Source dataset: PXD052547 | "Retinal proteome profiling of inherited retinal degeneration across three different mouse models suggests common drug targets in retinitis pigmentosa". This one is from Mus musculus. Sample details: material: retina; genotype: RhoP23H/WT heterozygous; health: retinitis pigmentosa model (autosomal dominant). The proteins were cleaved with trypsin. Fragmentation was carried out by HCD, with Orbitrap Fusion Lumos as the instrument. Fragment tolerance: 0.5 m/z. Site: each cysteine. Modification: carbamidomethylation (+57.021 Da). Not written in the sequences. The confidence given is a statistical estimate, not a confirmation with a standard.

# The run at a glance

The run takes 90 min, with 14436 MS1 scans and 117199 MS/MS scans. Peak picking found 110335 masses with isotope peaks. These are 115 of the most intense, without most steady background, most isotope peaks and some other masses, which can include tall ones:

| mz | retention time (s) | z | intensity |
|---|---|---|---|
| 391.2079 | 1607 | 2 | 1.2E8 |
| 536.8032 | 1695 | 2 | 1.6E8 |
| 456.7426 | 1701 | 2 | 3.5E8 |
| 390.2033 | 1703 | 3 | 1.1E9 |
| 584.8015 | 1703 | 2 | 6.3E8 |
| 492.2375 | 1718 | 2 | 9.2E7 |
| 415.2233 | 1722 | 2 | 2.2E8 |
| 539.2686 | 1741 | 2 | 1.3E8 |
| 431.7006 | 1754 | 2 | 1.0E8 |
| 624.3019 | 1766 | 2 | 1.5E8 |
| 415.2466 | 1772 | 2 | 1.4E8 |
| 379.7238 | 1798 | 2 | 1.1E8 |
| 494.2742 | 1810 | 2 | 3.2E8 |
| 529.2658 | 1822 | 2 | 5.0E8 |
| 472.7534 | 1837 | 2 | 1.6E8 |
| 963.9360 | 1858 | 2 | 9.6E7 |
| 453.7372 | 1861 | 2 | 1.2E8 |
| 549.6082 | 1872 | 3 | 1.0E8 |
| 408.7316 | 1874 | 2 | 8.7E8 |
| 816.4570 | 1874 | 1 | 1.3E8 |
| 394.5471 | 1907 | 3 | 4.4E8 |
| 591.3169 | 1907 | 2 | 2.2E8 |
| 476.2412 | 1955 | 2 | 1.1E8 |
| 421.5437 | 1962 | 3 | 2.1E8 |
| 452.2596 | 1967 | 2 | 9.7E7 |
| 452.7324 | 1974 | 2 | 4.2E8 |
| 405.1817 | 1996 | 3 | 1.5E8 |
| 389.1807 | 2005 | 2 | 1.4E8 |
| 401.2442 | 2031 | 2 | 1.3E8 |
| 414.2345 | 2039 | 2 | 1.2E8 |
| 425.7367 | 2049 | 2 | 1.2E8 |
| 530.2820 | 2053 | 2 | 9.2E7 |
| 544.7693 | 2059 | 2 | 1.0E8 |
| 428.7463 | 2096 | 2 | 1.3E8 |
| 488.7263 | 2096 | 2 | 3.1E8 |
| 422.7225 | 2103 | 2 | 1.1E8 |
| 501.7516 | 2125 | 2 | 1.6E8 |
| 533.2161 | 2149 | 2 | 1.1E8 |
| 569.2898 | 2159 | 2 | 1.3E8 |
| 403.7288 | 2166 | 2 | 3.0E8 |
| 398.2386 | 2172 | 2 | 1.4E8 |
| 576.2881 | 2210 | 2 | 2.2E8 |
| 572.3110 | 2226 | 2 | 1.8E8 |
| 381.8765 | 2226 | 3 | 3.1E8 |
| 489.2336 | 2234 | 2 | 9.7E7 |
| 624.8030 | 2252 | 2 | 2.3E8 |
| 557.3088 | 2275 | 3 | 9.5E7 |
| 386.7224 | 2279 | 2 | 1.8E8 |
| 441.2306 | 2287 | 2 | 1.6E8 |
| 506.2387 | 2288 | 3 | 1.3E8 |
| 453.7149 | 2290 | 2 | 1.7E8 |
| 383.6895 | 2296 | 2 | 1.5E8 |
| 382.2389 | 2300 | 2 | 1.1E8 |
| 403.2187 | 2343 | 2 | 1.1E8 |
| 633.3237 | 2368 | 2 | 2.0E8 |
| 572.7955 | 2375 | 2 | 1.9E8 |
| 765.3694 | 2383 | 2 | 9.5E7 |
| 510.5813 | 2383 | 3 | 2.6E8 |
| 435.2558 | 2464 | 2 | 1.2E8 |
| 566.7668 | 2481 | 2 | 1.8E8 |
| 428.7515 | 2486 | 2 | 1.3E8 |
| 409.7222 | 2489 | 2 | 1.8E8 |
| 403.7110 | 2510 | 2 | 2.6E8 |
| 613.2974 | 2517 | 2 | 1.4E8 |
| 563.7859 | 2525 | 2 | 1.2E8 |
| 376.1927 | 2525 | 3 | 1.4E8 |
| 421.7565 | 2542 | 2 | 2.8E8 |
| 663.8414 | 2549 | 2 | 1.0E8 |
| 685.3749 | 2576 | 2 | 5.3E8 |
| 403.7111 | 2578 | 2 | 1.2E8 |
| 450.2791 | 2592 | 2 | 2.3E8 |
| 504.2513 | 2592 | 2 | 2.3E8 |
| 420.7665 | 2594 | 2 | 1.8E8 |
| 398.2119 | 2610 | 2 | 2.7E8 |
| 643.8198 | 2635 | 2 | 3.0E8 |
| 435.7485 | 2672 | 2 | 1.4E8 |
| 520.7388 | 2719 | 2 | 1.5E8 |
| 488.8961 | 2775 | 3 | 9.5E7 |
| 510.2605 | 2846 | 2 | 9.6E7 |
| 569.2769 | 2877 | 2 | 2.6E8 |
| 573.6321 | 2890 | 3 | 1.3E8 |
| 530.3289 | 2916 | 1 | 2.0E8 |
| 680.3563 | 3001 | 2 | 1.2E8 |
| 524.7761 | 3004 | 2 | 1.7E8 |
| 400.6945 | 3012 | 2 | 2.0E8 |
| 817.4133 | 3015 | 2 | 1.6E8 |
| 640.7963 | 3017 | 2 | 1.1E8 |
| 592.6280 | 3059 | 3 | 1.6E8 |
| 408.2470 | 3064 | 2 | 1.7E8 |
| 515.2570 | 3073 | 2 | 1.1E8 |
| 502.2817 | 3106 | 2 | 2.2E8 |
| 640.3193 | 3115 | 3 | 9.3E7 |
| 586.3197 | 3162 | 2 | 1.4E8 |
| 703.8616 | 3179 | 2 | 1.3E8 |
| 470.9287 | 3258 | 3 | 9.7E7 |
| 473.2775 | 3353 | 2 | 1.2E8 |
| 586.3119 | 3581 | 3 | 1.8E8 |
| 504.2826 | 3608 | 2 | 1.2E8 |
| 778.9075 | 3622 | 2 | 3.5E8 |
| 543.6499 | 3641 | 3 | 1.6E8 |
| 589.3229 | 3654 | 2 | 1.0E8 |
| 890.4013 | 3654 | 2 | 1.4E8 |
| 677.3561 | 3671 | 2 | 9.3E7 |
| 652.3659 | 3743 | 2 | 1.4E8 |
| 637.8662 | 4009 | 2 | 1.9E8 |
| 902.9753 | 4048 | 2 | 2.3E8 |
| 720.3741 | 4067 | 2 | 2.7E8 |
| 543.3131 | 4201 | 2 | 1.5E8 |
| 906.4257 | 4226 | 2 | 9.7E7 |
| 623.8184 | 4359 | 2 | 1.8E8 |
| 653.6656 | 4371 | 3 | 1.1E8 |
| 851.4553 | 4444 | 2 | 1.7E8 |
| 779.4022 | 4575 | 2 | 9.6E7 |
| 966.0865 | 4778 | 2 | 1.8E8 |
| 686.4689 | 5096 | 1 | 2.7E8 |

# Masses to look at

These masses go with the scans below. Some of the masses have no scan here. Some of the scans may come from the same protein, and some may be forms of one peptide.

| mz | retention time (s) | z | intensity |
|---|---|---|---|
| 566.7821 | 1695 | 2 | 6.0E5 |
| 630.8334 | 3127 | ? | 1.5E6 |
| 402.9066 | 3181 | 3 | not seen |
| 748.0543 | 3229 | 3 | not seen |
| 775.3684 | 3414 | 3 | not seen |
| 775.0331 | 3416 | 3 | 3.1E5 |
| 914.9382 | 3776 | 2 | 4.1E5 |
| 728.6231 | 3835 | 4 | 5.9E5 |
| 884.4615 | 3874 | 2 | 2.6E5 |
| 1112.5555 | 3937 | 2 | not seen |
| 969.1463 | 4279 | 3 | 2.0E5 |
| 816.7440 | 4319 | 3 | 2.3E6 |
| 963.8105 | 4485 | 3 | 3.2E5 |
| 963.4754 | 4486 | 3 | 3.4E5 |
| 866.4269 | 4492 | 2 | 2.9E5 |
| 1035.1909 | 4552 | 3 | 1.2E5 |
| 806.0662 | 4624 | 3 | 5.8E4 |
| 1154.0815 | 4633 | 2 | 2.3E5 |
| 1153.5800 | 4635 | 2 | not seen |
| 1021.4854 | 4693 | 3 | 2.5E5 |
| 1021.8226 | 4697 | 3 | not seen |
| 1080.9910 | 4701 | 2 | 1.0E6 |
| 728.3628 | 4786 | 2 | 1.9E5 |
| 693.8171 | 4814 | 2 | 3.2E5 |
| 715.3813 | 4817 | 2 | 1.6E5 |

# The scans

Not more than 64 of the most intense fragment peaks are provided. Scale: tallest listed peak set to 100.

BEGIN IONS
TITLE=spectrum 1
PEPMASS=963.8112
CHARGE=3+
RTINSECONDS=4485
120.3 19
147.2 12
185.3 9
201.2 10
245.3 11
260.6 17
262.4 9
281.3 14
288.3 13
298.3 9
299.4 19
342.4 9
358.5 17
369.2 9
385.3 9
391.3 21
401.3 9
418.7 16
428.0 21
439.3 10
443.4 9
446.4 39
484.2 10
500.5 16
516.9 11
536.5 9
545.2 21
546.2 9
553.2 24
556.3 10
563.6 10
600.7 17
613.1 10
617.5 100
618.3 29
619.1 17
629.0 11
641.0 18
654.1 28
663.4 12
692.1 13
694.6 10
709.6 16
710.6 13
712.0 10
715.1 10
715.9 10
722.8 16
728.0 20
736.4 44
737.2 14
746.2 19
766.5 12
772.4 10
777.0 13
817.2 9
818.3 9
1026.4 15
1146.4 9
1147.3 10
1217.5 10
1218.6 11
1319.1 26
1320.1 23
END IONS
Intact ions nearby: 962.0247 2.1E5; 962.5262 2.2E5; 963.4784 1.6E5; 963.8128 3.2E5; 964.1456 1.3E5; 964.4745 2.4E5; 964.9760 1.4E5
Shortlist: {"GETHQGVGLFPSNFVTADLTAEPEMIK at M+1": 0.85}
Protein: Signal transducing adapter molecule 1 (Stam, P70297)
Identified fragments:
F immonium 120.3
y1 147.2
b3 288.3
y3 391.3
b5 553.2
y5 617.5
y5 isotope 618.3
b13-H2O 2+ 654.1
y13 2+ 709.6
b14 2+ 736.4
b8 766.5
b15-H2O 2+ 777.0
b10 1026.4

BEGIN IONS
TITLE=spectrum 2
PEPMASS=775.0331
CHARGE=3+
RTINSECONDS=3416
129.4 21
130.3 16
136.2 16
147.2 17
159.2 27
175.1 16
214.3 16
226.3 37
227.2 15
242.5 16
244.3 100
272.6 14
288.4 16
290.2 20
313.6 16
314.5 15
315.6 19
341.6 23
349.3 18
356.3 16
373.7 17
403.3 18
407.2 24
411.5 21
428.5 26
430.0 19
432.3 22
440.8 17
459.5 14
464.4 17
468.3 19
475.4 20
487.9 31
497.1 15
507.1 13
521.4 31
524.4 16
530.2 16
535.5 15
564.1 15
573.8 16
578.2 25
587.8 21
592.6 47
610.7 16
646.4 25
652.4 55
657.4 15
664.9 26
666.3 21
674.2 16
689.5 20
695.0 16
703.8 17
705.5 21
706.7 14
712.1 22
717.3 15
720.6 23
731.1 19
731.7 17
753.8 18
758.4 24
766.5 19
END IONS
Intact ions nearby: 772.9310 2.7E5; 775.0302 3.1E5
Shortlist: {"VNVGGHSYLLECCELANYPK": 0.99}
Protein: Potassium voltage-gated channel subfamily V member 2 (Kcnv2, Q8CFS6)
Identified fragments:
Y immonium 136.2
y1 147.2
b2 214.3
y2-H2O 226.3
y2 244.3
y3 407.2
b9 2+ 464.4
y4 521.4
y5 592.6
y16 3+ 652.4
y6 705.5

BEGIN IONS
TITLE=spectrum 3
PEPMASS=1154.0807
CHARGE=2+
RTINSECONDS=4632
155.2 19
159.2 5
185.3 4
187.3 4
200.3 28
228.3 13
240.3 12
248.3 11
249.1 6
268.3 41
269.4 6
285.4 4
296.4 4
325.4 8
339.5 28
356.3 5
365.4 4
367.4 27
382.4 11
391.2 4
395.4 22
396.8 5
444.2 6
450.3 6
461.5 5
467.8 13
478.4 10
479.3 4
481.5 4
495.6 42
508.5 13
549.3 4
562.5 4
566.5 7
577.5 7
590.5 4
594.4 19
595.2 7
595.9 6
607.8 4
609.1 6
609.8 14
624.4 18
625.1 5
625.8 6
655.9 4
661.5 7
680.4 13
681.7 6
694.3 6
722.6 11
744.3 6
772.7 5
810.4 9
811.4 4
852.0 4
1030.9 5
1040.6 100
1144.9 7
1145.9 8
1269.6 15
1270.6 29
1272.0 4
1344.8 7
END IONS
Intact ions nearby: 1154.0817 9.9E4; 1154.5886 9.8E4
Shortlist: {"NLPGLVQEGEPFSEEATLFTK at M+1": 0.70, "NLPGLVQ[Deamidated]EGEPFSEEATLFTK": 0.10}
Either deamidation, or the instrument picked a heavier isotope.
Protein: Staphylococcal nuclease domain-containing protein 1 (Snd1, Q78PY7), if the peptide is right
Identified fragments for the first candidate:
a2 200.3
b2 228.3
y2 248.3
b3 325.4
b4-NH3 365.4
b4 382.4
y3 395.4
b5-NH3 478.4
b5-NH3 isotope 479.3
b5 495.6
y4 508.5
a6 566.5
b6-NH3 577.5
b6 594.4
b6 isotope 595.2
y5 609.8
y6 680.4
b7 722.6
parent-H2O 2+ 1144.9
y11 1269.6

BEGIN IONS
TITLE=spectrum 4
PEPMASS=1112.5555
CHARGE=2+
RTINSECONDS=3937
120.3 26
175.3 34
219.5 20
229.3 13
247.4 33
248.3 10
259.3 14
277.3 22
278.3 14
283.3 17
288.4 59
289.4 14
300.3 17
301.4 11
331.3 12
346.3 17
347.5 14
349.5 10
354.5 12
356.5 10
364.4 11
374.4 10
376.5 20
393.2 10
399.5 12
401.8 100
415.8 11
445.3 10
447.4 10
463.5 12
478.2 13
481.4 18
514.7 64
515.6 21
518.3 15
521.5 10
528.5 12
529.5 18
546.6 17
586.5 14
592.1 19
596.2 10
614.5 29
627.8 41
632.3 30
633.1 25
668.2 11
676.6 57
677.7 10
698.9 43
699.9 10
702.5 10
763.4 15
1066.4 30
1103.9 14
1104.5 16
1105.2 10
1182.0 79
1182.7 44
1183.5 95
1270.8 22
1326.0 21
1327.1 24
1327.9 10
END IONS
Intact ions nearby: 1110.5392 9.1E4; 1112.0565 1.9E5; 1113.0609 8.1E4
Shortlist: {"VFESTCSSGSPGSNQALLLLR at M+1": 0.55, "VFESTCSSGSPGSNQ[Deamidated]ALLLLR": 0.15, "VFESTCSSGSPGSN[Deamidated]QALLLLR": 0.15}
Protein: Leucine-rich PPR motif-containing protein, mitochondrial (Lrpprc, Q6PB66)
Identified fragments for the first candidate:
F immonium 120.3
y1 175.3
a2 219.5
b2 247.4
y2 288.4
b3 376.5
b4 463.5
y4 514.7
y4 isotope 515.6
b5-H2O 546.6
y5 627.8
y6 698.9
y6 isotope 699.9
y11 1182.0
y13 1326.0

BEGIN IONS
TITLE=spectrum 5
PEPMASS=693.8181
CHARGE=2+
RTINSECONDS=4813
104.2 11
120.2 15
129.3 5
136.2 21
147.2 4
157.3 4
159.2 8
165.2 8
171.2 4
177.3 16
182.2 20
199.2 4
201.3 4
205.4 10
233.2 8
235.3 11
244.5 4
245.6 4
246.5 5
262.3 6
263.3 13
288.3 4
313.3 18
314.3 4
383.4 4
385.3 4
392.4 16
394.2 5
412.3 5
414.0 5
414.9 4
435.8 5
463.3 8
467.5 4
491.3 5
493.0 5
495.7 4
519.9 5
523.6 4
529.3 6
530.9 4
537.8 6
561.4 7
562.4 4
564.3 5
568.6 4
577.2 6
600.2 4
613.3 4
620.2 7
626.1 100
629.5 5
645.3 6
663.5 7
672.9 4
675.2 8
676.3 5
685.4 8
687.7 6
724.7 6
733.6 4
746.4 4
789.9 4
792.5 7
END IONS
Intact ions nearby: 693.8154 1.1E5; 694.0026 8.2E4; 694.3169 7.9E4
Shortlist: {"VYEVATFYTMY": 0.99}
Protein: NADH dehydrogenase [ubiquinone] flavoprotein 2, mitochondrial (Ndufv2, Q9D6J6)
Identified fragments:
M immonium 104.2
F immonium 120.2
Y immonium 136.2
y1 182.2
a2 235.3
b2 263.3
y2 313.3
b3 392.4
b6 663.5
b7-H2O 792.5

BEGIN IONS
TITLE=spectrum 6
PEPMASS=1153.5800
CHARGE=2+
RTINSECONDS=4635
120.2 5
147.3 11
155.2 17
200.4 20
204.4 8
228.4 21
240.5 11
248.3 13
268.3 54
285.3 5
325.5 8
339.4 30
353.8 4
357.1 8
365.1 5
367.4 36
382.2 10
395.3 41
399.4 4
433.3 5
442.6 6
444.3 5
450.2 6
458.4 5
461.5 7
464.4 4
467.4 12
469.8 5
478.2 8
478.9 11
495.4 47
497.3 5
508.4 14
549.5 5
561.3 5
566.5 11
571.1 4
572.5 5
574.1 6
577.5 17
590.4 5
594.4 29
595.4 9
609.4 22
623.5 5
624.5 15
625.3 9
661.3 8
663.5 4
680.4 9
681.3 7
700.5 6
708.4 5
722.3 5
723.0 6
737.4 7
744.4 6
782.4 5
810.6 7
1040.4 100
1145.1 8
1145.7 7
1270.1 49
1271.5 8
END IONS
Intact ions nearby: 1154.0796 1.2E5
Shortlist: {"NLPGLVQEGEPFSEEATLFTK": 0.99}
Protein: Staphylococcal nuclease domain-containing protein 1 (Snd1, Q78PY7)
Identified fragments:
F immonium 120.2
y1 147.3
a2 200.4
b2 228.4
y2 248.3
b3 325.5
b4 382.2
y3 395.3
a5 467.4
b5 495.4
y4 508.4
a6 566.5
b6-NH3 577.5
b6 594.4
b6 isotope 595.4
y5 609.4
y6-NH3 663.5
y6 680.4
y19 2+ 1040.4
y11 1270.1

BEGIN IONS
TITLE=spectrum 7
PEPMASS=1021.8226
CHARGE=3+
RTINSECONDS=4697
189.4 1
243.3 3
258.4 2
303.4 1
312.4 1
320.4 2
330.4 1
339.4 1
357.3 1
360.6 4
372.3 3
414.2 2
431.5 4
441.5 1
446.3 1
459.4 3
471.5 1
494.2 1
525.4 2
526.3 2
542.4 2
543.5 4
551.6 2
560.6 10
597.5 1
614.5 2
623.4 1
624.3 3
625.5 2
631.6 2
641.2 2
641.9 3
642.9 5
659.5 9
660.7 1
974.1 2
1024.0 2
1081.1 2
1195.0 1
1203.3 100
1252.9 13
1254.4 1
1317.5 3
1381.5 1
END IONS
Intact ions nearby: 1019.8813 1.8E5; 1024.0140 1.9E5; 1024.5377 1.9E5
Shortlist: no peptide assigned

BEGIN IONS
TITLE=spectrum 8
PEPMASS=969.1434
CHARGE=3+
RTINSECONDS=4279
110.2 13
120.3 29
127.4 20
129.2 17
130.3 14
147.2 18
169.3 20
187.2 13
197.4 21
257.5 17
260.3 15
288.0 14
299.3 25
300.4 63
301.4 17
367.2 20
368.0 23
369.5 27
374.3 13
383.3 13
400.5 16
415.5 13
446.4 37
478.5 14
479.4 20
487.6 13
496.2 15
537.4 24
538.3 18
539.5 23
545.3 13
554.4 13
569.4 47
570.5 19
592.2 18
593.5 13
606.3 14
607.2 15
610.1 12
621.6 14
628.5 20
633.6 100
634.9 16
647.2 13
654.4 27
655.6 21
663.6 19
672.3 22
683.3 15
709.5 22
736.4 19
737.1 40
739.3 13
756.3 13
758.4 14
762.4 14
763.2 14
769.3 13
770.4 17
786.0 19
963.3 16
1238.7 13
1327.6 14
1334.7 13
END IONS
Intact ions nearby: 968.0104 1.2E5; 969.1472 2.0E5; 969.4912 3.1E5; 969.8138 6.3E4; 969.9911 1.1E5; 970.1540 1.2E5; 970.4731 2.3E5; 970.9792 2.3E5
Shortlist: {"GETHQGVGLFPSNFVTADLTAEPEM[Oxidation]IK at M+1": 0.85}
Protein: Signal transducing adapter molecule 1 (Stam, P70297)
Identified fragments:
H immonium 110.2
F immonium 120.3
y1 147.2
b2 187.2
y2 260.3
b3 288.0
b6-H2O 592.2
b6 610.1
y5 633.6
b7 709.5
b14 2+ 736.4
y6 762.4
b15 2+ 786.0
y12 1334.7

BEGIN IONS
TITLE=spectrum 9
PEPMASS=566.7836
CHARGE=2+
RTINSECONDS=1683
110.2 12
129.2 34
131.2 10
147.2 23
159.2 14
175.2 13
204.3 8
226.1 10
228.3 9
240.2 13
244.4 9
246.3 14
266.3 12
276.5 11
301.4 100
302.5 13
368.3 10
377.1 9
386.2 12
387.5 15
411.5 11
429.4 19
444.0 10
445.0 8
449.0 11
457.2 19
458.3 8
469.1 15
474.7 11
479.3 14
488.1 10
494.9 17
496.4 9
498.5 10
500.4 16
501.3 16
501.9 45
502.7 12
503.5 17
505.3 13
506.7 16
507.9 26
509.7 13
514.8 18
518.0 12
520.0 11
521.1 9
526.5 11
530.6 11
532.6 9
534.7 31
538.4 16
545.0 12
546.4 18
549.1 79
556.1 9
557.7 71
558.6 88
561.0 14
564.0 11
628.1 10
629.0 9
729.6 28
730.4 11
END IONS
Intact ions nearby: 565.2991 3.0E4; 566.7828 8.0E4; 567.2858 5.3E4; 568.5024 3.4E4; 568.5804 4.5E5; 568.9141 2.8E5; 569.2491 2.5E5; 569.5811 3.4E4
Shortlist: {"TGSSATQAQPGK": 0.99}
Protein: Treacle protein (Tcof1, O08784)
Identified fragments:
y1-H2O 129.2
a2 131.2
y1 147.2
b2 159.2
y2 204.3
b3-H2O 228.3
b3 246.3
y3 301.4
y4 429.4
y5 500.4
b6 505.3
parent-H2O 2+ 557.7
y7 729.6
y7 isotope 730.4

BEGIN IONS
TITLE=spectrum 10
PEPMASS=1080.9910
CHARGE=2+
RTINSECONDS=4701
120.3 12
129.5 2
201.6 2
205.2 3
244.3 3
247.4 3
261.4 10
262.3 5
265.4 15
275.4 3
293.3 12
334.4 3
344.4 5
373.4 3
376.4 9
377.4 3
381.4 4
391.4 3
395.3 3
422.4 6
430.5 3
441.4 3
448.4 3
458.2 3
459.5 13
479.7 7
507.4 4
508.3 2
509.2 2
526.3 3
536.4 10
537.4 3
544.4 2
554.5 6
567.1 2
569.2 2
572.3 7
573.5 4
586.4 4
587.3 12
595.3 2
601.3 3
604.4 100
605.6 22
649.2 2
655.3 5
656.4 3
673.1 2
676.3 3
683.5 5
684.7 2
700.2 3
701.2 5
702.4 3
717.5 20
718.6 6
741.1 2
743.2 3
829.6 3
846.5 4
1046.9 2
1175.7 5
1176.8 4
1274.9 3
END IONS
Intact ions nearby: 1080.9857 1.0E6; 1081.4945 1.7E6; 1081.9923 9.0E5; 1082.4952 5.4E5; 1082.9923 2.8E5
Shortlist: {"EYFGGFGEVESIELPMDNK": 0.99}
Protein: Heterogeneous nuclear ribonucleoprotein D0 (Hnrnpd, Q60668)
Identified fragments:
F immonium 120.3
y2-NH3 244.3
y2 261.4
a2 265.4
b2-H2O 275.4
b2 293.3
y3 376.4
y3 isotope 377.4
b3-H2O 422.4
y4 507.4
a5 526.3
b5-H2O 536.4
b5-H2O isotope 537.4
b5 554.5
y5-H2O 586.4
y5-NH3 587.3
y5 604.4
b6-H2O 683.5
y6 717.5
y6 isotope 718.6
y7-NH3 829.6
y7 846.5
y10 1175.7
y10 isotope 1176.8
y11 1274.9

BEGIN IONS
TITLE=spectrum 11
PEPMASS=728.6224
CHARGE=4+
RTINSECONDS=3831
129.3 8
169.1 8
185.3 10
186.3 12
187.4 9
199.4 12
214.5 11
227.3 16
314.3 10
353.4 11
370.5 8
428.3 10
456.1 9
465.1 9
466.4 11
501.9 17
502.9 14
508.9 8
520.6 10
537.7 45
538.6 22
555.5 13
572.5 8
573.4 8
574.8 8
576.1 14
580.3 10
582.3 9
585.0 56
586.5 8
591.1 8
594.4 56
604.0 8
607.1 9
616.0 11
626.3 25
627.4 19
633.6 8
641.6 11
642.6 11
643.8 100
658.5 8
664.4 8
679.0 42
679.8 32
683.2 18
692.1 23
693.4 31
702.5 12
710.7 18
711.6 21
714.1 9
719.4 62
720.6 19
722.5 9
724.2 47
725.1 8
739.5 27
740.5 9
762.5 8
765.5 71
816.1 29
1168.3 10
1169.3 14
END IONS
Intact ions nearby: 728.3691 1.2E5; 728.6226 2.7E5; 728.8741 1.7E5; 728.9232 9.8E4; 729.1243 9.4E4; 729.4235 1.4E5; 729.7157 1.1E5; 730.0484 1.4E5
Shortlist: none found

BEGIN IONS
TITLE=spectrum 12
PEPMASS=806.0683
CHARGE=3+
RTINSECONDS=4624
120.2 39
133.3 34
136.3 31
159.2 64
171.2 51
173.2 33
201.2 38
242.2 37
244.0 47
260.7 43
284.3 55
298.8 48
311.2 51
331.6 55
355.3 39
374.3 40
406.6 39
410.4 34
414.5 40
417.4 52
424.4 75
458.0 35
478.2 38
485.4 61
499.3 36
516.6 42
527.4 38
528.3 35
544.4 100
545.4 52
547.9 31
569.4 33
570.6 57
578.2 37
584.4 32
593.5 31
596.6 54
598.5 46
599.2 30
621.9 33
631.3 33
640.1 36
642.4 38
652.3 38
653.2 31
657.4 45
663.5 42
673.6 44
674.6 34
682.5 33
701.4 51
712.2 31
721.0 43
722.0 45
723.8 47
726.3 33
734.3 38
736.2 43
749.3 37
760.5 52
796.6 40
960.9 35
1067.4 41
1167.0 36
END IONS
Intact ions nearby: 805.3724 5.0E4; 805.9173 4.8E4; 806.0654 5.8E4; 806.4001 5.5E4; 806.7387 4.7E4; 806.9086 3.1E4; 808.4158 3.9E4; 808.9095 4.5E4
Shortlist: {"LGAGDAIAEESVDDIISSEFIHK": 0.99}
Protein: Mitoguardin 1 (Miga1, Q4QQM5)
Identified fragments:
F immonium 120.2
b2 171.2
y2 284.3
b6 485.4
y4 544.4
b7 598.5
y5 673.6
y6 760.5
b21 2+ 1067.4

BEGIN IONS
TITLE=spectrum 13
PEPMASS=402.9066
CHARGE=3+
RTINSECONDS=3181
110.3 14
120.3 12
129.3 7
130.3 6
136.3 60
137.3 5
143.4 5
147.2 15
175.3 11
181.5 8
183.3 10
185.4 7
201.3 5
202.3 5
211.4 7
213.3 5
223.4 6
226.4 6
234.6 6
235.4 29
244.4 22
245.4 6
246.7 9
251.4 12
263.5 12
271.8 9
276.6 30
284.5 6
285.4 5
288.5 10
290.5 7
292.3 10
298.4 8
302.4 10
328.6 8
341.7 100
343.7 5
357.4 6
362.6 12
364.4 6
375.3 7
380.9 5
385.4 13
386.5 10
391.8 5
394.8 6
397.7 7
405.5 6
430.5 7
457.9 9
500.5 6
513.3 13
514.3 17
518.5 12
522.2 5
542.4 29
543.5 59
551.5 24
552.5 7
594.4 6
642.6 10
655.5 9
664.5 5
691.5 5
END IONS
Shortlist: {"YQIHIPLPPK at M+1": 0.80, "QDVSIIPPLPK": 0.15}
Another sequence also explains some of the peaks.
Identified fragments for the first candidate:
H immonium 110.3
Y immonium 136.3
y1 147.2
y2 244.4
b4 2+ 271.8
y5 2+ 276.6
b2 292.3
b5 2+ 328.6
b3 405.5
y8 2+ 457.9
b4 542.4
y5 551.5
y5 isotope 552.5
b5 655.5
y6 664.5

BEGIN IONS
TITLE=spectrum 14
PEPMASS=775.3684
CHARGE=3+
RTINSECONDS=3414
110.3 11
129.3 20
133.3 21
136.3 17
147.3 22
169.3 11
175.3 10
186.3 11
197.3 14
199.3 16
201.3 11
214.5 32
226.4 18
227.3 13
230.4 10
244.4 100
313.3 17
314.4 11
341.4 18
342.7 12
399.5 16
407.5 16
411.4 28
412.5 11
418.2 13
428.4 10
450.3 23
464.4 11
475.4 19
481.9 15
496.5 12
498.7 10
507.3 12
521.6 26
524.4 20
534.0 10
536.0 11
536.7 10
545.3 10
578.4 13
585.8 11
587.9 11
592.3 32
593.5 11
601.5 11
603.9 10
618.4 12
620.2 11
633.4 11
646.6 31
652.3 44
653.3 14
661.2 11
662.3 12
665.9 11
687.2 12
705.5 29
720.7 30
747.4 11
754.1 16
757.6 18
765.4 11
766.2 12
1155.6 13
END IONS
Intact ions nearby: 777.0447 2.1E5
Shortlist: {"VNVGGHSYLLECCELANYPK at M+1": 0.85}
Protein: Potassium voltage-gated channel subfamily V member 2 (Kcnv2, Q8CFS6)
Identified fragments:
H immonium 110.3
y1-H2O 129.3
Y immonium 136.3
y1 147.3
a2 186.3
b2-NH3 197.3
b2 or b5 2+ 214.5
y2-H2O 226.4
y2 244.4
b3 313.3
y3 407.5
y7 2+ 418.2
b9 2+ 464.4
y4 521.6
y5 592.3
y5 isotope 593.5
y16 3+ 652.3
y6 705.5

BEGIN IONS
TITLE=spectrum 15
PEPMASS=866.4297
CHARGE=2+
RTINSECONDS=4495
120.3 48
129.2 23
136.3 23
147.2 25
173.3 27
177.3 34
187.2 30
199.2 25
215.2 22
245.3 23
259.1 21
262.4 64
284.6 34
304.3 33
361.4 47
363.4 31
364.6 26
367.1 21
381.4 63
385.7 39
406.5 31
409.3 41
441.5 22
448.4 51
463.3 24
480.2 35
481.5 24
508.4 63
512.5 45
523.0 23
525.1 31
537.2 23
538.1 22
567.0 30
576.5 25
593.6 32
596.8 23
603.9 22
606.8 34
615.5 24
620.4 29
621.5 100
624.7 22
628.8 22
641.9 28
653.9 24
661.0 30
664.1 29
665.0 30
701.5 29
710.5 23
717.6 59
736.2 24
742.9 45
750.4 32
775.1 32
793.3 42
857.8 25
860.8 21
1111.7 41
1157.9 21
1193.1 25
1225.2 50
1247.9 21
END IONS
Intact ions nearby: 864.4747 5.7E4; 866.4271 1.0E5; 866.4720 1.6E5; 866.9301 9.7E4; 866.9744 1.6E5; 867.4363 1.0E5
Shortlist: {"GFGFVLFK[Carbamyl]ESESVDK": 0.90}
Protein: Heterogeneous nuclear ribonucleoprotein D0 (Hnrnpd, Q60668)
Identified fragments:
F immonium 120.3
y1-H2O 129.2
y1 147.2
a2 177.3
b2-H2O 187.2
y2-NH3 or b3-NH3 245.3
y2 or b3 262.4
y3 361.4
b4 409.3
y4 448.4
b5 508.4
b6 621.5
y12 2+ or b13 2+ 736.2
parent-H2O 2+ 857.8
y9 1111.7

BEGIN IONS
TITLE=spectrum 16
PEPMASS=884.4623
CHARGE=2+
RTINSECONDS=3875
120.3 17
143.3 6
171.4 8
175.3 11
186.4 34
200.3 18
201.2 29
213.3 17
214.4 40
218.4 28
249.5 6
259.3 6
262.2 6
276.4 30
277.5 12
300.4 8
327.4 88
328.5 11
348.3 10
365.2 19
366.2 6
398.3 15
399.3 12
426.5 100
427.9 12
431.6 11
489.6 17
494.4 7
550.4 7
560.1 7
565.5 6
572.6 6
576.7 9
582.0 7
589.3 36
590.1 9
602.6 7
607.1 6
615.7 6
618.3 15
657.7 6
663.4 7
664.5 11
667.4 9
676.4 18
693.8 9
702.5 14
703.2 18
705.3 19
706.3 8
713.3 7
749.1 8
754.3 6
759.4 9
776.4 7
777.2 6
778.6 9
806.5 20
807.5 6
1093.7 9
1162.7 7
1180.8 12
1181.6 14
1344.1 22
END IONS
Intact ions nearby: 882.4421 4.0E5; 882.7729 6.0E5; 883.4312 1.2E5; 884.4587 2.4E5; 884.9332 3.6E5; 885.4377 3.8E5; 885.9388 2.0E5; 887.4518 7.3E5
Shortlist: {"NVNAGGHK[Carbamyl]LGLGLEFQA": 0.80}
Protein: Non-selective voltage-gated ion channel VDAC1 (Vdac1, Q60932), if the peptide is right
Identified fragments:
F immonium 120.3
a2 186.4
y2-H2O 200.3
y2-NH3 201.2
b2 214.4
y2 218.4
a3 300.4
y3-NH3 348.3
y3 365.2
y3 isotope 366.2
y4 494.4
y10 2+ 560.1
y5-H2O 589.3
y6 664.5
b14 2+ 702.5

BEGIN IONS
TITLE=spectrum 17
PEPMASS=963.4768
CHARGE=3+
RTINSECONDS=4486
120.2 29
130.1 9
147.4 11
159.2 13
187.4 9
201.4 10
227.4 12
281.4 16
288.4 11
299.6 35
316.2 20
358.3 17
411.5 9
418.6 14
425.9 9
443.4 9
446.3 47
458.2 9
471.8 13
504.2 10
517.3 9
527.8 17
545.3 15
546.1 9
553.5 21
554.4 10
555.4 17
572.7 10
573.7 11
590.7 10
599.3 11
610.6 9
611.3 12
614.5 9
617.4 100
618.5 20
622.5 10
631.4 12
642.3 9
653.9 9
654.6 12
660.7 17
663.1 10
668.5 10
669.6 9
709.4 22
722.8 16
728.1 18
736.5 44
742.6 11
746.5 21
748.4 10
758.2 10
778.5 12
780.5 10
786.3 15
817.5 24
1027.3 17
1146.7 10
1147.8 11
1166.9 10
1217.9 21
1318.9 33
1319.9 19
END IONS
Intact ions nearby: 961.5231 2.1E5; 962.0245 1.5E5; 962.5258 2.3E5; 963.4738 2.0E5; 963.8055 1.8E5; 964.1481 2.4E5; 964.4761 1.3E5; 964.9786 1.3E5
Shortlist: {"GETHQGVGLFPSNFVTADLTAEPEMIK": 0.99}
Protein: Signal transducing adapter molecule 1 (Stam, P70297)
Identified fragments:
F immonium 120.2
y1 147.4
a2 159.2
b5 or b11-H2O 2+ 553.5
y5 617.4
y5 isotope 618.5
b13-H2O 2+ 653.9
b13 2+ 663.1
b7 709.4
b14 2+ 736.5
y6 746.5
b8-H2O 748.4
b15 2+ 786.3
y7 817.5
y10 1146.7
y12 1318.9
y12 isotope 1319.9

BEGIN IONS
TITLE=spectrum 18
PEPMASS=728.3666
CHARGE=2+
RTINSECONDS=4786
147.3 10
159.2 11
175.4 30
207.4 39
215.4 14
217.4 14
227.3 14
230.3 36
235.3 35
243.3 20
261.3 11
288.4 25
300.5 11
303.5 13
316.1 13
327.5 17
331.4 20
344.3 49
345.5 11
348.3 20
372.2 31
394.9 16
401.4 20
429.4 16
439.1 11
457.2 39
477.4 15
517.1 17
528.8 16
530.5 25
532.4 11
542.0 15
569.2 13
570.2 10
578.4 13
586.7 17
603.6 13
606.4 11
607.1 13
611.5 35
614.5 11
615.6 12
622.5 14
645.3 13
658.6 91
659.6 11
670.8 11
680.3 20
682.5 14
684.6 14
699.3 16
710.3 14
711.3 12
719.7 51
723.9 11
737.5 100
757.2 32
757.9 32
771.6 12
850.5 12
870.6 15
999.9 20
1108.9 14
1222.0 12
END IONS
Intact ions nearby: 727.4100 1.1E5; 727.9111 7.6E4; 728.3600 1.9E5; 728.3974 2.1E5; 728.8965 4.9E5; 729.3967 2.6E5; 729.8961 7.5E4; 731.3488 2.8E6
Shortlist: {"SFLEELGYWGVR": 0.99}
Protein: Potassium voltage-gated channel subfamily V member 2 (Kcnv2, Q8CFS6)
Identified fragments:
W immonium 159.2
y1 175.4
a2 207.4
b2-H2O 217.4
b2 235.3
y3 331.4
b3 348.3
b4 477.4
a5 578.4
b5 606.4
y10 2+ 611.5
parent-H2O 2+ 719.7
y6 737.5
y7 850.5
y9 1108.9
y10 1222.0

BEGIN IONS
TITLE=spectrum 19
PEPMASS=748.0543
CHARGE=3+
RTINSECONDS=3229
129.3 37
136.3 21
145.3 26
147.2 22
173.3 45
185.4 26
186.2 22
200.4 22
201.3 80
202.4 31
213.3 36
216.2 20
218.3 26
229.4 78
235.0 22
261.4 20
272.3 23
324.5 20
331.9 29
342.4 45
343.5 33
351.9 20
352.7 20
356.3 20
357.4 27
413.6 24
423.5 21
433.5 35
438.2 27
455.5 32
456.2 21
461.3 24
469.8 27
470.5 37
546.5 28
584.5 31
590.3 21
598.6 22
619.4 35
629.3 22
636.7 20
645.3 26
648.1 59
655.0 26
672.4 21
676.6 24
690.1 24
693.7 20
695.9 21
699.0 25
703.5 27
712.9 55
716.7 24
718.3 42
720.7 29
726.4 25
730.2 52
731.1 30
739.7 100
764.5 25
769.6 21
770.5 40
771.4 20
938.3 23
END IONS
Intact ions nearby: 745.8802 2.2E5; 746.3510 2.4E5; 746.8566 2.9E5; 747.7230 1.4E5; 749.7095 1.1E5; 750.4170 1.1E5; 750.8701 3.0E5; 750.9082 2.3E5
Shortlist: {"EVIVYVDDNQKPPVGEGLNR at M+1": 0.35, "EVIVYVDDN[Deamidated]QKPPVGEGLNR": 0.30, "EVIVYVDDNQ[Deamidated]KPPVGEGLNR": 0.25}
Protein: Nuclear pore complex protein Nup98-Nup96 (Nup98, Q6PFD9)
Identified fragments for the first candidate:
Y immonium 136.3
y2 2+ 145.3
a2 201.3
b3 342.4
y6 645.3
y12 2+ 655.0
b6 703.5
y7-H2O 726.4

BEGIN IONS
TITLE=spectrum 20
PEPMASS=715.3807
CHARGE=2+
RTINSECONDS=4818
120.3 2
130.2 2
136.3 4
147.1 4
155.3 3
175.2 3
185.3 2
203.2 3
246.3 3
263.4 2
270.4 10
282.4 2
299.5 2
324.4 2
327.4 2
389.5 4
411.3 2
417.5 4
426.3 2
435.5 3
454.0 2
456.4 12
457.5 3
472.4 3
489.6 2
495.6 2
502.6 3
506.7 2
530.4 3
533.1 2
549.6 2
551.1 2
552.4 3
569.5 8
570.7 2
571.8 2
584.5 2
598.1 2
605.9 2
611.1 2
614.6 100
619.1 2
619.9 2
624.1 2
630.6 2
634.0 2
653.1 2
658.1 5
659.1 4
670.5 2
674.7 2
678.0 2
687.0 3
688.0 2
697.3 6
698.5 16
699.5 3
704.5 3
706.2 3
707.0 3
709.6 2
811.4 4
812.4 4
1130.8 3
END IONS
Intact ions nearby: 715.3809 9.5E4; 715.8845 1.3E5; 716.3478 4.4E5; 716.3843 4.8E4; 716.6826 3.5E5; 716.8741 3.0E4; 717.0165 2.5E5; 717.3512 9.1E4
Shortlist: {"DSPGDFLELPIVK": 0.99}
Protein: Nuclear pore complex protein Nup98-Nup96 (Nup98, Q6PFD9)
Identified fragments:
F immonium 120.3
y1 147.1
a2 175.2
b2 203.2
y2 246.3
y4 456.4
y4 isotope 457.5
b5 472.4
y5-NH3 552.4
y5 569.5
y11 2+ 614.6
y12 2+ 658.1
y6 698.5
y6 isotope 699.5
y7 811.4
y10 1130.8

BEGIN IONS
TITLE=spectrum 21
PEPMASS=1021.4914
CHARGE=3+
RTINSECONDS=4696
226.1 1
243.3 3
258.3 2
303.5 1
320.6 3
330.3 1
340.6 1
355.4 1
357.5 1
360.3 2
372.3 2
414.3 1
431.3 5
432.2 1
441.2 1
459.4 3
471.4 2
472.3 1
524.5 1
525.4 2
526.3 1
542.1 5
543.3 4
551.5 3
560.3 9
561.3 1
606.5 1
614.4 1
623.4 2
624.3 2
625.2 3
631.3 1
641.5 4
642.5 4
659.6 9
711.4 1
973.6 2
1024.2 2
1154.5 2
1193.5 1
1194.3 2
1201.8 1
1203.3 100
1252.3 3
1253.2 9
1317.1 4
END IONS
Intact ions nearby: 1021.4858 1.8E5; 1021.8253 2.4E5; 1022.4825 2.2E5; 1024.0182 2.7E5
Shortlist: {"TSNQEVPFDVPELWFGDDRPSLSPSSR": 0.90}
Protein: Leucine-rich PPR motif-containing protein, mitochondrial (Lrpprc, Q6PB66)
Identified fragments:
b4 431.3
b4 isotope 432.2
y10 2+ 551.5
b5 560.3
b5 isotope 561.3
b6-H2O 641.5
b6-NH3 642.5
b6 659.6
y22 2+ 1252.3
y23 2+ 1317.1

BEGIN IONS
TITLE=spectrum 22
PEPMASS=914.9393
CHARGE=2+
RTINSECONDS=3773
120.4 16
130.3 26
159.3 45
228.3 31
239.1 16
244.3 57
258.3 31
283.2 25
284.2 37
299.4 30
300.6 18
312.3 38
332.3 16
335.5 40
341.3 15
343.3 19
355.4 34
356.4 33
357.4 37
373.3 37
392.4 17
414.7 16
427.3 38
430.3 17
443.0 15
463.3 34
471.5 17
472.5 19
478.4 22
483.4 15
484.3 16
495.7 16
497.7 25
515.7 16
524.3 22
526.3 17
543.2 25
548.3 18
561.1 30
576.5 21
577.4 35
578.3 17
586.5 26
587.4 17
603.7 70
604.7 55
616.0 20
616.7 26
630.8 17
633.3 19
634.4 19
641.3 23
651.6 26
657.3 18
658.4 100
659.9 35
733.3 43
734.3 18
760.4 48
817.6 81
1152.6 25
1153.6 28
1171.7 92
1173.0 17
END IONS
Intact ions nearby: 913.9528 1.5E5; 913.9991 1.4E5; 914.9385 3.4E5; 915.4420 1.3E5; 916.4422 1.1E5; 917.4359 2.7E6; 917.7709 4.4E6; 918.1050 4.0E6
Shortlist: {"WGLGEDPTGVGPSLQCR": 0.99}
Protein: Photoreceptor-specific nuclear receptor (Nr2e3, Q9QXZ7)
Identified fragments:
b2 244.3
y2 335.5
b3 357.4
y3 463.3
b5 543.2
y4 576.5
y11 2+ 586.5
b6 658.4
y6 760.4
y7 817.6
y11-H2O 1153.6
y11 1171.7

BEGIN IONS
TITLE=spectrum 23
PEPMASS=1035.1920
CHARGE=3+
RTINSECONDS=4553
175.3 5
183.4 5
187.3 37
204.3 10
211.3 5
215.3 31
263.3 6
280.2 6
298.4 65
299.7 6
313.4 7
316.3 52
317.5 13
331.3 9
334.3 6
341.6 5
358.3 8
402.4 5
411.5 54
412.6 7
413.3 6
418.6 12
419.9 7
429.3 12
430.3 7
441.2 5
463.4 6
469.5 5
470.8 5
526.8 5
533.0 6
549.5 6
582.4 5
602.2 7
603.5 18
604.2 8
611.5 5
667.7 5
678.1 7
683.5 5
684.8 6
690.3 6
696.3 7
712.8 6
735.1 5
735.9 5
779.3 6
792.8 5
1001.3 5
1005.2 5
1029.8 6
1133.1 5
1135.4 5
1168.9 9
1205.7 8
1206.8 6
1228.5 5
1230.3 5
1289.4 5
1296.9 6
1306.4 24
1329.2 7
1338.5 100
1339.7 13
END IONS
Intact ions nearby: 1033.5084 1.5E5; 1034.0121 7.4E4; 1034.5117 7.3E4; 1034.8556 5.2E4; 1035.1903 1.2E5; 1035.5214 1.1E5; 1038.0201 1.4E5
Shortlist: {"DVTLPLEAERPLVTDM[Oxidation]TPSLETEMTLGK at M+1": 0.85}
Protein: Microtubule-associated protein 4 (Map4, P27546)
Identified fragments:
a2 187.3
y2 204.3
b2 215.3
b3-H2O 298.4
b3 316.3
b4-H2O or b8-H2O 2+ 411.5
y4 418.6
b4 429.3
y5 549.5
y11 2+ 603.5
y11 1205.7
y11 isotope 1206.8
y23 2+ 1289.4

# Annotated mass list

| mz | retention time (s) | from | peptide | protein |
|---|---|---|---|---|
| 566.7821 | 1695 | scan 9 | TGSSATQAQPGK | Tcof1 |
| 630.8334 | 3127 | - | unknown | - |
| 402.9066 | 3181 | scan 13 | YQIHIPLPPK at M+1 (uncertain) | - |
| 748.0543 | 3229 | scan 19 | EVIVYVDDNQKPPVGEGLNR at M+1 (modification uncertain) | Nup98 |
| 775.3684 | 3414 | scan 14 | VNVGGHSYLLECCELANYPK at M+1 | Kcnv2 |
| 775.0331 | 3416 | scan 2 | VNVGGHSYLLECCELANYPK | Kcnv2 |
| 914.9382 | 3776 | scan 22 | WGLGEDPTGVGPSLQCR | Nr2e3 |
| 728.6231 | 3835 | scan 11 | unknown | - |
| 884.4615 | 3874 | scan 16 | NVNAGGHK[Carbamyl]LGLGLEFQA (uncertain) | Vdac1, if the peptide is right |
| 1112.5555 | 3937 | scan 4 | VFESTCSSGSPGSNQALLLLR at M+1 (modification uncertain) | Lrpprc |
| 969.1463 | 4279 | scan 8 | GETHQGVGLFPSNFVTADLTAEPEM[Oxidation]IK at M+1 | Stam |
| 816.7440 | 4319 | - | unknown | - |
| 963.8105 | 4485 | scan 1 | GETHQGVGLFPSNFVTADLTAEPEMIK at M+1 | Stam |
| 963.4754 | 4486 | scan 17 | GETHQGVGLFPSNFVTADLTAEPEMIK | Stam |
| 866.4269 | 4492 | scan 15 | GFGFVLFK[Carbamyl]ESESVDK | Hnrnpd |
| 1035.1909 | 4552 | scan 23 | DVTLPLEAERPLVTDM[Oxidation]TPSLETEMTLGK at M+1 | Map4 |
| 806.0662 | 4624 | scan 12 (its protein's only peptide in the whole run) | LGAGDAIAEESVDDIISSEFIHK | Miga1 (rests on one peptide) |
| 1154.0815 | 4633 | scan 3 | NLPGLVQEGEPFSEEATLFTK at M+1 (uncertain) | Snd1, if the peptide is right |
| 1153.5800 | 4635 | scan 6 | NLPGLVQEGEPFSEEATLFTK | Snd1 |
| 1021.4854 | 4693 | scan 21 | TSNQEVPFDVPELWFGDDRPSLSPSSR | Lrpprc |
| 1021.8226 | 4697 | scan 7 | unknown | - |
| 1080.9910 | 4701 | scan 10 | EYFGGFGEVESIELPMDNK | Hnrnpd |
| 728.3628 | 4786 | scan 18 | SFLEELGYWGVR | Kcnv2 |
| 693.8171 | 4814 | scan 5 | VYEVATFYTMY | Ndufv2 |
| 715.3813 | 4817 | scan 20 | DSPGDFLELPIVK | Nup98 |

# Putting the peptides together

- Scans 2, 14 and 18: 2 peptides of Potassium voltage-gated channel subfamily V member 2 (Kcnv2, Q8CFS6). These scans cover residues 109-128 and 188-199 of its 562 residues.
- Scans 4 and 21: 2 peptides of Leucine-rich PPR motif-containing protein, mitochondrial (Lrpprc, Q6PB66). These scans cover residues 107-127 and 1001-1027 of its 1392 residues.
- Scans 10 and 15: 2 peptides of Heterogeneous nuclear ribonucleoprotein D0 (Hnrnpd, Q60668). These scans cover residues 139-153 and 200-218 of its 355 residues.
- Scans 19 and 20: 2 peptides of Nuclear pore complex protein Nup98-Nup96 (Nup98, Q6PFD9). These scans cover residues 798-817 and 1254-1266 of its 1816 residues.